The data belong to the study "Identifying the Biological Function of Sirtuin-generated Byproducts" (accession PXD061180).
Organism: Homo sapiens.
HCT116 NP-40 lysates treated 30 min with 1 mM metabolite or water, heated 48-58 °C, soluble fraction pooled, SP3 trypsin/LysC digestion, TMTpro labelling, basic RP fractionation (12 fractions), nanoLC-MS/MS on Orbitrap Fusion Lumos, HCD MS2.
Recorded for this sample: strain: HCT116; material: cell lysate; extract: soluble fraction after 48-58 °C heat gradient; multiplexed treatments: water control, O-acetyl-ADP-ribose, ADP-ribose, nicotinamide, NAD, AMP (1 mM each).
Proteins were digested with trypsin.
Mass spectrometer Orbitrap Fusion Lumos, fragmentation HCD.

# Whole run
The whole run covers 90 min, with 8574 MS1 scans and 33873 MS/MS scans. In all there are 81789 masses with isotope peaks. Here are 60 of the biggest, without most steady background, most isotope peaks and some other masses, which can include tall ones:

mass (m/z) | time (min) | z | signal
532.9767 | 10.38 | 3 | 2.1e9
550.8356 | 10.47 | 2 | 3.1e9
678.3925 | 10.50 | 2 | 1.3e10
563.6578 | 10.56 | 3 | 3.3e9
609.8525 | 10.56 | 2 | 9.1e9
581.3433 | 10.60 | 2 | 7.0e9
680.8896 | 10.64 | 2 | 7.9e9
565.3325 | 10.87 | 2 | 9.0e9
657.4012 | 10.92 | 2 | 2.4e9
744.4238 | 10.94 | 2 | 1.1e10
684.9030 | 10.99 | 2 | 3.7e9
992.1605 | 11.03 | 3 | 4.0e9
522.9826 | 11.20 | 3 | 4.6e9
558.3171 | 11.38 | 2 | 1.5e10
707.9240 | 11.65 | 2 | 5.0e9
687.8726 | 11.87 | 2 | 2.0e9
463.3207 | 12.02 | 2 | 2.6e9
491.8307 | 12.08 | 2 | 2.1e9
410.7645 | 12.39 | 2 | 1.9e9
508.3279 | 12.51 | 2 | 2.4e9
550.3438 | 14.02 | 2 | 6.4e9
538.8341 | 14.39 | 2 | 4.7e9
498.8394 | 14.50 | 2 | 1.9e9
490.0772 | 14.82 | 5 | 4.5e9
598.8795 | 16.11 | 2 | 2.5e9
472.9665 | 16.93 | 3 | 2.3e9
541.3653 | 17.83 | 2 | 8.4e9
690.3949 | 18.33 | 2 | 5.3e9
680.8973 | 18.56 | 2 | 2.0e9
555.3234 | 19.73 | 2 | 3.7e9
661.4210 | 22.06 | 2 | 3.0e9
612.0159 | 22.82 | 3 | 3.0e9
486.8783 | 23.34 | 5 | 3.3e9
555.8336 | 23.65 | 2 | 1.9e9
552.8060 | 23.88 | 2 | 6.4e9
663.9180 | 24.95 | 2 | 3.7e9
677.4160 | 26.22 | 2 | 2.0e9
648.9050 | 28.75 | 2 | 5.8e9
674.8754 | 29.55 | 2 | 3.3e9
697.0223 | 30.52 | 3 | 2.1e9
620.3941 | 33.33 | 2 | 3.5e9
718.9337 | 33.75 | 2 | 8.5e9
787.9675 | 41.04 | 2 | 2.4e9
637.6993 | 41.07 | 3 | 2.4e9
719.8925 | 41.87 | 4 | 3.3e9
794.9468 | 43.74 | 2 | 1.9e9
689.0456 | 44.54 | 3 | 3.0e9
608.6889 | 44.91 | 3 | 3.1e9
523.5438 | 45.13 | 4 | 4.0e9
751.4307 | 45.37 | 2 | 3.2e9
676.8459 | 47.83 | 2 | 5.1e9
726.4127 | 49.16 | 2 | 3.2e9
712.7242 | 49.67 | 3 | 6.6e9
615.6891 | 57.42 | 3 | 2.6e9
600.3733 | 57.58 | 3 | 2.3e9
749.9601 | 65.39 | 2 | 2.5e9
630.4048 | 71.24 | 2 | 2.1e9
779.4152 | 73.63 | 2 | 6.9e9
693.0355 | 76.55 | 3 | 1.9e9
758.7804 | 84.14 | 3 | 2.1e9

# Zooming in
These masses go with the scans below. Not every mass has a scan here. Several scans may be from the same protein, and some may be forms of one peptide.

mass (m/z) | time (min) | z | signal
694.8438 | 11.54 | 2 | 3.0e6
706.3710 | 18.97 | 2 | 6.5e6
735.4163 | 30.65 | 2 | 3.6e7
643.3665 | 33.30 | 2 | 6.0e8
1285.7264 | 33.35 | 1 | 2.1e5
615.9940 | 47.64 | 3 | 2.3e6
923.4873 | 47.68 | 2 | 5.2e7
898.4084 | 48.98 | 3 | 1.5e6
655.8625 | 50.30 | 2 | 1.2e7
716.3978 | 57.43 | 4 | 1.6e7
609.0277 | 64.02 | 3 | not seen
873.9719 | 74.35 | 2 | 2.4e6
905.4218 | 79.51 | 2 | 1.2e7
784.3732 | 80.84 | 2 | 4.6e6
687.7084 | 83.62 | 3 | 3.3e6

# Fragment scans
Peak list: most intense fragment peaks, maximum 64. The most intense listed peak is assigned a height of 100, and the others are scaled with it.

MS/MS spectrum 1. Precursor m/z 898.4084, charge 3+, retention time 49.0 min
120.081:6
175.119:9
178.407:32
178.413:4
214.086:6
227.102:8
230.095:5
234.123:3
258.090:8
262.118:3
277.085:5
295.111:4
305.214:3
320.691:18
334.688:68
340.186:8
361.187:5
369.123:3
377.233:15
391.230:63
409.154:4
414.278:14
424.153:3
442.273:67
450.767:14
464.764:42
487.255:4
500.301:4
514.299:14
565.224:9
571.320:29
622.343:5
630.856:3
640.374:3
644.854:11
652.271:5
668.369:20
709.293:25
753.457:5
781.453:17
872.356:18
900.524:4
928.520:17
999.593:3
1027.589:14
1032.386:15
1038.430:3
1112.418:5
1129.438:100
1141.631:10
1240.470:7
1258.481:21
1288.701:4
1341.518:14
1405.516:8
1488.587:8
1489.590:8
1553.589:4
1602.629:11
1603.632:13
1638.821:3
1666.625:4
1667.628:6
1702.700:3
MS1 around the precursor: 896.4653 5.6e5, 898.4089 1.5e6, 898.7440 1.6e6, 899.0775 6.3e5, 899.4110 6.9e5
Marked peaks: {"120.081": "F immonium", "175.119": "y(1)", "227.102": "internal PE", "230.095": "internal PC(cam)-CO", "234.123": "internal NF-CO", "258.090": "internal PC(cam)", "262.118": "internal NF", "277.085": "internal M(ox)E", "295.111": "internal FM(ox)", "305.214": "whole tag", "334.688": "b(3)(2+)", "340.186": "internal PEI", "361.187": "internal FVN", "391.230": "b(4)(2+)", "409.154": "internal NFM(ox)", "414.278": "a(1)", "424.153": "internal FM(ox)E", "442.273": "b(1)", "464.764": "b(5)(2+)", "487.255": "internal PEIF", "514.299": "b(6)(2+)", "565.224": "y(9)(2+)", "571.320": "b(7)(2+)", "640.374": "a(3)", "644.854": "b(8)(2+)", "652.271": "y(5)", "668.369": "b(3)", "709.293": "y(6)", "753.457": "a(4)", "781.453": "b(4)", "872.356": "y(7)", "900.524": "a(5)", "928.520": "b(5)", "999.593": "a(6)", "1027.589": "b(6)", "1032.386": "y(8)", "1112.418": "y(9)-NH3", "1129.438": "y(9)", "1141.631": "b(7)", "1240.470": "y(10)-H2O", "1258.481": "y(10)", "1288.701": "b(8)", "1341.518": "y(11)-CH4SO", "1405.516": "y(11)", "1488.587": "y(12)-CH4SO", "1489.590": "y(12)-CH4SO M+1", "1602.629": "y(13)-CH4SO", "1603.632": "y(13)-CH4SO M+1", "1666.625": "y(13)", "1667.628": "y(13) M+1"}
Ranked matches: {"(tmtpro)-HPEIFVNFM(ox)EPC(cam)YGSC(cam)TER": "near certain, 99%"}
From: Nuclear pore complex protein Nup214 (NUP214, P35658)

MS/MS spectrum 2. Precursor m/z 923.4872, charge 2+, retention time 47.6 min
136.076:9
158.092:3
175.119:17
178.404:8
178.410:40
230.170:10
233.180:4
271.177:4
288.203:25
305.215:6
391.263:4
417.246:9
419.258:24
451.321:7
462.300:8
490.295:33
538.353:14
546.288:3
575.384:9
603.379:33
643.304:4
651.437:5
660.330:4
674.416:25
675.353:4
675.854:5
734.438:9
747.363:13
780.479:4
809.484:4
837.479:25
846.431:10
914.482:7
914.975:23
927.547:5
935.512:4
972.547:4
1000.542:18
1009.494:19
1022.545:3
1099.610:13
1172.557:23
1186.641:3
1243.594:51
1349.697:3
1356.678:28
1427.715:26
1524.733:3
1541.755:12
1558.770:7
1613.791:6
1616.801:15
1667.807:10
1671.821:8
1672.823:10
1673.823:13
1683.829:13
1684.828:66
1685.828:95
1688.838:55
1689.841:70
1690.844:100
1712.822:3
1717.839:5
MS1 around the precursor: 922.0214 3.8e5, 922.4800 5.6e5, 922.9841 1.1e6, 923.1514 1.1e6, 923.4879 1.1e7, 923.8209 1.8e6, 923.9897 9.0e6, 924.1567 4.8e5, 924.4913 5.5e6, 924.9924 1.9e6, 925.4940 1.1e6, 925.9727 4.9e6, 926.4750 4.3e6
Marked peaks: {"136.076": "Y immonium", "158.092": "y(1)-NH3", "175.119": "y(1)", "271.177": "y(2)-NH3", "288.203": "y(2)", "305.215": "whole tag", "391.263": "a(1)", "417.246": "y(3)", "419.258": "b(1)", "462.300": "a(2)", "490.295": "b(2)", "546.288": "y(4)", "575.384": "a(3)", "603.379": "b(3)", "643.304": "y(5)-NH3", "660.330": "y(5)", "674.416": "b(4)", "747.363": "y(6)", "809.484": "a(5)", "837.479": "b(5)", "846.431": "y(7)", "914.482": "p-H2O(2+)", "914.975": "p-NH3(2+)", "972.547": "a(6)", "1000.542": "b(6)", "1009.494": "y(8)", "1099.610": "b(7)", "1172.557": "y(9)", "1186.641": "b(8)", "1243.594": "y(10)", "1356.678": "y(11)", "1427.715": "y(12)", "1541.755": "b(11)-NH3", "1558.770": "b(11)"}
Ranked matches: {"(tmtpro)-NAIAYYVSNEELR": "near certain, 99%"}
From: Elongation factor 1-gamma (EEF1G, P26641)

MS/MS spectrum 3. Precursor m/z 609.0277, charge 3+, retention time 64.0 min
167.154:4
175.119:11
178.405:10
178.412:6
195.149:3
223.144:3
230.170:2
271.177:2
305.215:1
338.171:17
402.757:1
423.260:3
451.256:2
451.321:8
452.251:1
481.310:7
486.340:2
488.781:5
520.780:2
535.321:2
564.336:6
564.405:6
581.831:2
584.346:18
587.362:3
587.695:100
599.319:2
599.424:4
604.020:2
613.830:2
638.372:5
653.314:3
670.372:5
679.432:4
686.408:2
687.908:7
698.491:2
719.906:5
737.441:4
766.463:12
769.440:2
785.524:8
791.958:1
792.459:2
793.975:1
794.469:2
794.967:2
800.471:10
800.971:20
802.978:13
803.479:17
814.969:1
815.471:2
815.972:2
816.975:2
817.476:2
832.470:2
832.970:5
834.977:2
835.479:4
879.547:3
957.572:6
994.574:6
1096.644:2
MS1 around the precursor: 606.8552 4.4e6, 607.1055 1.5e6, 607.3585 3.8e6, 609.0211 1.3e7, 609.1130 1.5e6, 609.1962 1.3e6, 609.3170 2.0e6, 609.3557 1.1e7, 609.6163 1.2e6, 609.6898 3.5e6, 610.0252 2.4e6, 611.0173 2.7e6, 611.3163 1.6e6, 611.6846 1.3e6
Marked peaks: {"175.119": "y(1)", "271.177": "y(2)-NH3", "305.215": "whole tag", "452.251": "b(1)", "486.340": "y(4)", "520.780": "b(6)(2+)", "535.321": "b(2)-CH4SO", "587.695": "p-CH4SO(3+)", "599.319": "b(2)", "599.424": "y(5)", "613.830": "b(8)(2+)", "670.372": "b(9)(2+)", "698.491": "y(6)", "719.906": "b(10)(2+)", "769.440": "b(11)(2+)", "785.524": "y(7)", "816.975": "b(12)-H2O(2+)", "817.476": "b(12)-NH3(2+)", "957.572": "y(9)", "1096.644": "y(10)-NH3"}
Ranked matches: {"(tmtpro)-M(ox)FLRGDSVIVVLR": "near certain, 99%"}
From: Small nuclear ribonucleoprotein Sm D2 (SNRPD2, P62316)

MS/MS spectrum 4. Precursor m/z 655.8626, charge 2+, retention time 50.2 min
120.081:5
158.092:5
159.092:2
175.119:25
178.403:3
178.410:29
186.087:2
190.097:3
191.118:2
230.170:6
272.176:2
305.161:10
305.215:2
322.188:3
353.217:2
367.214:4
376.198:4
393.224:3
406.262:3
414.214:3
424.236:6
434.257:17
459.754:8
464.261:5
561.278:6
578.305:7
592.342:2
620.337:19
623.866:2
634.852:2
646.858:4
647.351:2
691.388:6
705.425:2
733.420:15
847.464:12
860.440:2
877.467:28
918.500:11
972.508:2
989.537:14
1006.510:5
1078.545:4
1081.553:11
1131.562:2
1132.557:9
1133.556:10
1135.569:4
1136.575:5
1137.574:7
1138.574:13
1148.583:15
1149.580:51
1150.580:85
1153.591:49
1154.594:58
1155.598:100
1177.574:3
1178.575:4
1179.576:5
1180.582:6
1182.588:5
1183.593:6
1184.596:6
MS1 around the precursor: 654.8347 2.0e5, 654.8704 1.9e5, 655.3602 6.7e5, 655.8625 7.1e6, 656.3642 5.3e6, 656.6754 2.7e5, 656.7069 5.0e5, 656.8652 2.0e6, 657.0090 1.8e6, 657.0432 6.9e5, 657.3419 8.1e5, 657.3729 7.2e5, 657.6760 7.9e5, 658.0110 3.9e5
Marked peaks: {"120.081": "F immonium", "158.092": "y(1)-NH3", "159.092": "W immonium", "175.119": "y(1)", "305.161": "y(2)-NH3", "305.215": "whole tag", "322.188": "y(2)", "376.198": "y(3)-NH3", "393.224": "y(3)", "406.262": "a(1)", "414.214": "internal WIN", "434.257": "b(1)", "464.261": "y(4)", "561.278": "y(5)-NH3", "578.305": "y(5)", "592.342": "a(2)", "620.337": "b(2)", "646.858": "p-H2O(2+)", "647.351": "p-NH3(2+)", "691.388": "y(6)", "705.425": "a(3)", "733.420": "b(3)", "847.464": "b(4)", "860.440": "y(7)-NH3", "877.467": "y(7)", "918.500": "b(5)", "972.508": "b(6)-NH3", "989.537": "b(6)"}
Ranked matches: {"(tmtpro)-EWINAAFR": "near certain, 99%"}
From: Conserved oligomeric Golgi complex subunit 7 (COG7, P83436)

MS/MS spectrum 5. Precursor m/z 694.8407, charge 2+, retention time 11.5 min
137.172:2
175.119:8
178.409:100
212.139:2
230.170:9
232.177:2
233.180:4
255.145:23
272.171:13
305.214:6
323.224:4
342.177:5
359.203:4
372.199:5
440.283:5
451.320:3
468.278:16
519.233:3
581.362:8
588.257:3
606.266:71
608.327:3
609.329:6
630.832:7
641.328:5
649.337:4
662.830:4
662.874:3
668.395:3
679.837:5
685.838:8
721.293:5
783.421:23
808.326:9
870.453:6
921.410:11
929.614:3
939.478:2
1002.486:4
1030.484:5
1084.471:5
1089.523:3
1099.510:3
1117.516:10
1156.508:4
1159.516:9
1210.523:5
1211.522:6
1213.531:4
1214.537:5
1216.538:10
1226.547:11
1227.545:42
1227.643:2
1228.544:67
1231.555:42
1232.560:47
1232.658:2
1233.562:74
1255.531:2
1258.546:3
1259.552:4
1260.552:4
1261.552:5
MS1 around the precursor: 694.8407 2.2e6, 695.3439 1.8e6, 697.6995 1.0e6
Marked peaks: {"175.119": "y(1)", "255.145": "y(2)-NH3", "272.171": "y(2)", "305.214": "whole tag", "342.177": "y(3)-NH3", "359.203": "y(3)", "440.283": "a(1)", "468.278": "b(1)", "519.233": "y(4)", "581.362": "b(2)", "588.257": "y(5)-H2O", "606.266": "y(5)", "668.395": "b(3)", "685.838": "p-H2O(2+)", "721.293": "y(6)", "783.421": "b(4)", "808.326": "y(7)", "870.453": "b(5)", "921.410": "y(8)", "1002.486": "a(6)", "1030.484": "b(6)", "1089.523": "a(7)", "1099.510": "b(7)-H2O", "1117.516": "b(7)"}
Ranked matches: {"(tmtpro)-YLSDSC(cam)SPR": "near certain, 99%"}
From: Conserved oligomeric Golgi complex subunit 7 (COG7, P83436)

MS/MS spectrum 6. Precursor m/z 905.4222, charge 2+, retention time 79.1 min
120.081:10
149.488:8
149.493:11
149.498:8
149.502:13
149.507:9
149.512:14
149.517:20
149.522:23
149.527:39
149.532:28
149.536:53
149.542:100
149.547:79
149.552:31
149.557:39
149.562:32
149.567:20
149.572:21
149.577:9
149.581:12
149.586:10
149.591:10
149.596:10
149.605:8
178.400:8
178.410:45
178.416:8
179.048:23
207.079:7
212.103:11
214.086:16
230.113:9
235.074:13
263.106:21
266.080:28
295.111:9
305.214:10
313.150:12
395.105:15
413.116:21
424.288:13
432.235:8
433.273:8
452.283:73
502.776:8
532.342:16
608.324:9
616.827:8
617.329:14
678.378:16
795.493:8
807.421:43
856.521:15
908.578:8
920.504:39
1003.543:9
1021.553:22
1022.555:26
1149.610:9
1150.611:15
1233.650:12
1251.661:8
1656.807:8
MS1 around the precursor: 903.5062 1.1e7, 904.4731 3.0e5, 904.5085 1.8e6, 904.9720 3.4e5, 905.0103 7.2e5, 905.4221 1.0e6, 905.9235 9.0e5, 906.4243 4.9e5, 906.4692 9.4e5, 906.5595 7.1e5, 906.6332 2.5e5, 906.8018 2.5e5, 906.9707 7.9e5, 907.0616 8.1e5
Marked peaks: {"120.081": "F immonium", "179.048": "y(1)", "266.080": "y(2)", "305.214": "whole tag", "395.105": "y(3)-H2O", "413.116": "y(3)", "424.288": "a(1)", "452.283": "b(1)", "678.378": "b(3)", "807.421": "b(4)", "920.504": "b(5)", "1003.543": "b(6)-H2O", "1021.553": "b(6)", "1022.555": "b(6) M+1", "1149.610": "b(7)"}
Ranked matches: {"(tmtpro)-FPEELTQTFM(ox)SC(cam)": "near certain, 99%"}
From: Elongation factor 1-gamma (EEF1G, P26641)

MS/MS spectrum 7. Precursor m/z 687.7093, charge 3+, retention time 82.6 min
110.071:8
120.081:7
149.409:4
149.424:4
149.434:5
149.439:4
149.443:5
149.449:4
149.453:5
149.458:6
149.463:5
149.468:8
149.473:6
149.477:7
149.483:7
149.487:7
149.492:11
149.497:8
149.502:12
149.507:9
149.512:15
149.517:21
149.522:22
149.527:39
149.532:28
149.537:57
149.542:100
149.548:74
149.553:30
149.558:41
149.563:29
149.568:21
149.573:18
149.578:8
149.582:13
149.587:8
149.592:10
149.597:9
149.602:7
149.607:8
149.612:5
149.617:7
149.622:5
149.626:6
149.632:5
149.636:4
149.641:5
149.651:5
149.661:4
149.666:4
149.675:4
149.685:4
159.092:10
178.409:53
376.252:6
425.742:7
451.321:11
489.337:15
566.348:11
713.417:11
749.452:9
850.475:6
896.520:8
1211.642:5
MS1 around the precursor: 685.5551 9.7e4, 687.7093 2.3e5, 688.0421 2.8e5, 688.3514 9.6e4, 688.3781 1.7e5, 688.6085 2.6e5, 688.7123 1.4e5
Marked peaks: {"110.071": "H immonium", "120.081": "F immonium", "159.092": "W immonium", "376.252": "b(1)", "425.742": "y(4)(2+)", "451.321": "y(1)", "489.337": "b(2)", "566.348": "y(2)", "713.417": "y(3)", "749.452": "b(4)", "850.475": "y(4)", "896.520": "b(5)", "1211.642": "b(7)"}
Ranked matches: {"(tmtpro)-ALPYFWEHFDK(tmtpro)": "very likely, 90%"}
From: Elongation factor 1-gamma (EEF1G, P26641)

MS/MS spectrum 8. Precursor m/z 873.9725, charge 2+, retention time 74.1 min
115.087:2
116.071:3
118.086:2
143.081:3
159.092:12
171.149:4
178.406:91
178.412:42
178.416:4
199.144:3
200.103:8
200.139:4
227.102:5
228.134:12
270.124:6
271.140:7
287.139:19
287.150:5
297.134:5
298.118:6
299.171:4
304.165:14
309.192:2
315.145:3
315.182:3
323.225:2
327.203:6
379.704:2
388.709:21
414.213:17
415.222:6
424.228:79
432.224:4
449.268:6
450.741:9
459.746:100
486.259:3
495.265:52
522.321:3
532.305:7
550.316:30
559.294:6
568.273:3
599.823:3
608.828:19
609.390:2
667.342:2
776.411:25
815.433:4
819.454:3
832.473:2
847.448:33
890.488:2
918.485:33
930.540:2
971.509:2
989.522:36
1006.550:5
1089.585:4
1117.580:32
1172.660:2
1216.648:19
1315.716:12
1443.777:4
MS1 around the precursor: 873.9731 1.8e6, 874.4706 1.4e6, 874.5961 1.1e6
Marked peaks: {"118.086": "y(1)", "159.092": "W immonium", "271.140": "internal AAQ", "299.171": "internal AQV", "304.165": "y(2)", "327.203": "internal QVV", "414.213": "y(3)-H2O", "432.224": "y(3)", "449.268": "b(2)", "522.321": "a(3)", "532.305": "b(3)-H2O", "550.316": "b(3)", "568.273": "internal PEAAAQ", "776.411": "b(5)", "819.454": "a(6)", "847.448": "b(6)", "890.488": "a(7)", "918.485": "b(7)", "971.509": "b(8)-H2O", "989.522": "b(8)", "1089.585": "a(9)", "1117.580": "b(9)", "1216.648": "b(10)", "1315.716": "b(11)", "1443.777": "b(12)"}
Ranked matches: {"(tmtpro)-GSTPEAAAQVVQWV": "near certain, 99%"}
From: Elongation factor 1-gamma (EEF1G, P26641)

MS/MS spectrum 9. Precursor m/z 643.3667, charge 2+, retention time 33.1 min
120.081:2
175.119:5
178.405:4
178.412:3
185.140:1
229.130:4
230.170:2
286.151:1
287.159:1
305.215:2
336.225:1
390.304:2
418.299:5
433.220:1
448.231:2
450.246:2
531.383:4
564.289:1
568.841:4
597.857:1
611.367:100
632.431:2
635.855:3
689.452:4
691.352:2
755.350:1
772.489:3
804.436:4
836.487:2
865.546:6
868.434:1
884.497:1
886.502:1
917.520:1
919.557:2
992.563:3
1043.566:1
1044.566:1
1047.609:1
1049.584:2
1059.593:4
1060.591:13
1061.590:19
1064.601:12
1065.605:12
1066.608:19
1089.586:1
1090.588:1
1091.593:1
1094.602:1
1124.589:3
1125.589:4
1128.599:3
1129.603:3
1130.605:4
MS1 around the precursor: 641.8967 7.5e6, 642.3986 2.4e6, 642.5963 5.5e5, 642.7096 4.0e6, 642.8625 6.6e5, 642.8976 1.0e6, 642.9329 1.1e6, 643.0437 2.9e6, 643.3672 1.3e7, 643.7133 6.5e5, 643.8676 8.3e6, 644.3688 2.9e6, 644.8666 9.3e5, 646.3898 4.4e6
Marked peaks: {"120.081": "F immonium", "175.119": "y(1)", "286.151": "y(2)-NH3", "305.215": "whole tag", "390.304": "a(1)", "418.299": "b(1)", "433.220": "y(3)-NH3", "450.246": "y(3)", "531.383": "b(2)", "611.367": "p-CH4SO(2+)", "632.431": "b(3)", "689.452": "b(4)", "691.352": "y(6)-CH4SO", "755.350": "y(6)", "772.489": "b(5)-CH4SO", "804.436": "y(7)-CH4SO", "836.487": "b(5)", "868.434": "y(7)", "919.557": "b(6)-CH4SO"}
Ranked matches: {"(tmtpro)-LITGM(ox)FQR": "very likely, 85%", "anything else": "long shot, 15%"}
From: Elongation factor 1-gamma (EEF1G, P26641)

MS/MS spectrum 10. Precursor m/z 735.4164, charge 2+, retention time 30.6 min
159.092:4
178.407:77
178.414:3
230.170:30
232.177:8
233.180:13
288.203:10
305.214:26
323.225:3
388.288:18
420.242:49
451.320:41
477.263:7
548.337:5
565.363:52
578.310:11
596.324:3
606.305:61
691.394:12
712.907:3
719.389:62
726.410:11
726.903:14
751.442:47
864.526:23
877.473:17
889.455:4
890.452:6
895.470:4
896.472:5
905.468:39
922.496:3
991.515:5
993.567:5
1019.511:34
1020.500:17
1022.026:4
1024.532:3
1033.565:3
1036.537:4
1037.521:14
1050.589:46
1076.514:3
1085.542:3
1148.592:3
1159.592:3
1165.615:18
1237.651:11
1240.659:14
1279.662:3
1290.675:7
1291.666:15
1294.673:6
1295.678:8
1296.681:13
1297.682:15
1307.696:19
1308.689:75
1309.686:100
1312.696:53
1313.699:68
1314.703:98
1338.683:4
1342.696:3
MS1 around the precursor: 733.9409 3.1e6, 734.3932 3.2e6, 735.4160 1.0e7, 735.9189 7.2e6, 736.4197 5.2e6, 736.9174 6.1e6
Marked peaks: {"159.092": "W immonium", "305.214": "whole tag", "420.242": "b(1)", "451.320": "y(1)", "477.263": "b(2)", "548.337": "y(2)-NH3", "565.363": "y(2)", "578.310": "a(3)", "606.305": "b(3)", "691.394": "a(4)", "719.389": "b(4)", "726.410": "p-H2O(2+)", "726.903": "p-NH3(2+)", "751.442": "y(3)", "864.526": "y(4)", "877.473": "a(5)", "905.468": "b(5)", "991.515": "a(6)", "993.567": "y(5)", "1019.511": "b(6)", "1033.565": "y(6)-NH3", "1050.589": "y(6)"}
Ranked matches: {"(tmtpro)-DGELWNK(tmtpro)": "near certain, 99%"}
From: Mitotic checkpoint serine/threonine-protein kinase BUB1 beta (BUB1B, O60566)

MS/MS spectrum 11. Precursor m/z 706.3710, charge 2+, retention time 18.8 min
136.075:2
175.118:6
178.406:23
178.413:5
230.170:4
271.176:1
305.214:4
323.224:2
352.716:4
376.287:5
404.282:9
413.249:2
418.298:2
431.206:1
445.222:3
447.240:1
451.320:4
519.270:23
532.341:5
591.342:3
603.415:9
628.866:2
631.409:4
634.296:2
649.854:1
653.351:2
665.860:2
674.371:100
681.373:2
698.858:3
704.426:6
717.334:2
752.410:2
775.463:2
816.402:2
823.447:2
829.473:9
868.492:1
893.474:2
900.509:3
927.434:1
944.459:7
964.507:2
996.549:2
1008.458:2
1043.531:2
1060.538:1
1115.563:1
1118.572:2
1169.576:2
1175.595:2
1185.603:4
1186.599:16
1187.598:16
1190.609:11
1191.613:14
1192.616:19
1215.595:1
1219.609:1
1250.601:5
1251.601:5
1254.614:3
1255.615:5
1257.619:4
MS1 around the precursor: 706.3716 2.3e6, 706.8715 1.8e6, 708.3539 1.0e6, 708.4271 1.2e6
Marked peaks: {"175.118": "y(1)", "271.176": "y(2)-NH3", "305.214": "whole tag", "376.287": "a(1)", "404.282": "b(1)", "431.206": "y(3)-NH3", "519.270": "y(4)", "532.341": "b(2)", "603.415": "a(3)", "631.409": "b(3)", "634.296": "y(5)", "674.371": "p-CH4SO(2+)", "717.334": "y(6)-CH4SO", "816.402": "y(7)-CH4SO", "829.473": "b(5)-CH4SO", "893.474": "b(5)", "900.509": "b(6)-CH4SO", "944.459": "y(8)-CH4SO", "964.507": "b(6)", "1008.458": "y(8)", "1060.538": "b(7)-CH4SO", "1219.609": "b(8)-H2O"}
Ranked matches: {"(tmtpro)-VQVM(ox)DAC(cam)LR": "near certain, 99%"}
From: RING-box protein 2 (RNF7, Q9UBF6)

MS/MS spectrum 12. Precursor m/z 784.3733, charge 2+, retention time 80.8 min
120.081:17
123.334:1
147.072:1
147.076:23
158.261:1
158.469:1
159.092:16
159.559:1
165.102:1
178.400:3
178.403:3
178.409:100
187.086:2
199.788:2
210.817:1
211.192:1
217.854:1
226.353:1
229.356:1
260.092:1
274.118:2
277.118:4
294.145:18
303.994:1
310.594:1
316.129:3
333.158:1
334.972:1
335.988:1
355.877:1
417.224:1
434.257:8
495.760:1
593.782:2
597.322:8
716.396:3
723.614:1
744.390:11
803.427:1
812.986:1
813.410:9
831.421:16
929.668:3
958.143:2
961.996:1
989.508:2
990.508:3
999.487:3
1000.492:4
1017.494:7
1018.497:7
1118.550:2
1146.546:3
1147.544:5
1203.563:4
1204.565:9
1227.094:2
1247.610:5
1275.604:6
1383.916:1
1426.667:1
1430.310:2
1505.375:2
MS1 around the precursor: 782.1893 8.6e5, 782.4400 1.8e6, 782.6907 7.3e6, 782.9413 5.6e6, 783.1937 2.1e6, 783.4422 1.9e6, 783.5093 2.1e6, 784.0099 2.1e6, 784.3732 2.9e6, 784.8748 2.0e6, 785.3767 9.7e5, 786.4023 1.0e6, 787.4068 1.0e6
Marked peaks: {"120.081": "F immonium", "147.076": "y(1)", "159.092": "W immonium", "274.118": "internal SW", "277.118": "y(2)-NH3", "294.145": "y(2)", "316.129": "internal WE", "434.257": "b(1)", "597.322": "b(2)", "716.396": "a(3)", "744.390": "b(3)", "803.427": "a(4)", "813.410": "b(4)-H2O", "831.421": "b(4)", "989.508": "a(5)", "999.487": "b(5)-H2O", "1017.494": "b(5)", "1018.497": "b(5) M+1", "1118.550": "a(6)", "1146.546": "b(6)", "1203.563": "b(7)"}
Ranked matches: {"(tmtpro)-EYFSWEGAFQ": "near certain, 99%"}
From: Elongation factor 1-gamma (EEF1G, P26641)

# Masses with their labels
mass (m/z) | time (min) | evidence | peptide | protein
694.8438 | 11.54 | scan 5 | (tmtpro)-YLSDSC(cam)SPR | COG7
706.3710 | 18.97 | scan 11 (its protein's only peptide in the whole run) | (tmtpro)-VQVM(ox)DAC(cam)LR | RNF7 (rests on one peptide)
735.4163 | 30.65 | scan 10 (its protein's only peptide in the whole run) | (tmtpro)-DGELWNK(tmtpro) | BUB1B (rests on one peptide)
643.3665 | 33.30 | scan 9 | (tmtpro)-LITGM(ox)FQR | EEF1G
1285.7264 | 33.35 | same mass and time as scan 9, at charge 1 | (tmtpro)-LITGM(ox)FQR | EEF1G
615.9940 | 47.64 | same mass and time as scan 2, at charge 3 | (tmtpro)-NAIAYYVSNEELR | EEF1G
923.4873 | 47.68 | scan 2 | (tmtpro)-NAIAYYVSNEELR | EEF1G
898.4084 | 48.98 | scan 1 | (tmtpro)-HPEIFVNFM(ox)EPC(cam)YGSC(cam)TER | NUP214
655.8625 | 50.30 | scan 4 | (tmtpro)-EWINAAFR | COG7
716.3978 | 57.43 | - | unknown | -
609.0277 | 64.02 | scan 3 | (tmtpro)-M(ox)FLRGDSVIVVLR | SNRPD2
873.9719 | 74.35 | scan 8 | (tmtpro)-GSTPEAAAQVVQWV | EEF1G
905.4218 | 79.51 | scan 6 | (tmtpro)-FPEELTQTFM(ox)SC(cam) | EEF1G
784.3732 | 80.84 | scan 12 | (tmtpro)-EYFSWEGAFQ | EEF1G
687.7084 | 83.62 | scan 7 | (tmtpro)-ALPYFWEHFDK(tmtpro) | EEF1G

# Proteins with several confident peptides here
- Scans 2, 6, 7, 8, 9 and 12: 6 peptides of Elongation factor 1-gamma (EEF1G, P26641). These scans cover residues 73-99, 306-316, 328-339, 341-348 and 415-424 of its 437 residues.
- Scans 4 and 5: 2 peptides of Conserved oligomeric Golgi complex subunit 7 (COG7, P83436). These scans cover residues 15-22 and 500-508 of its 770 residues.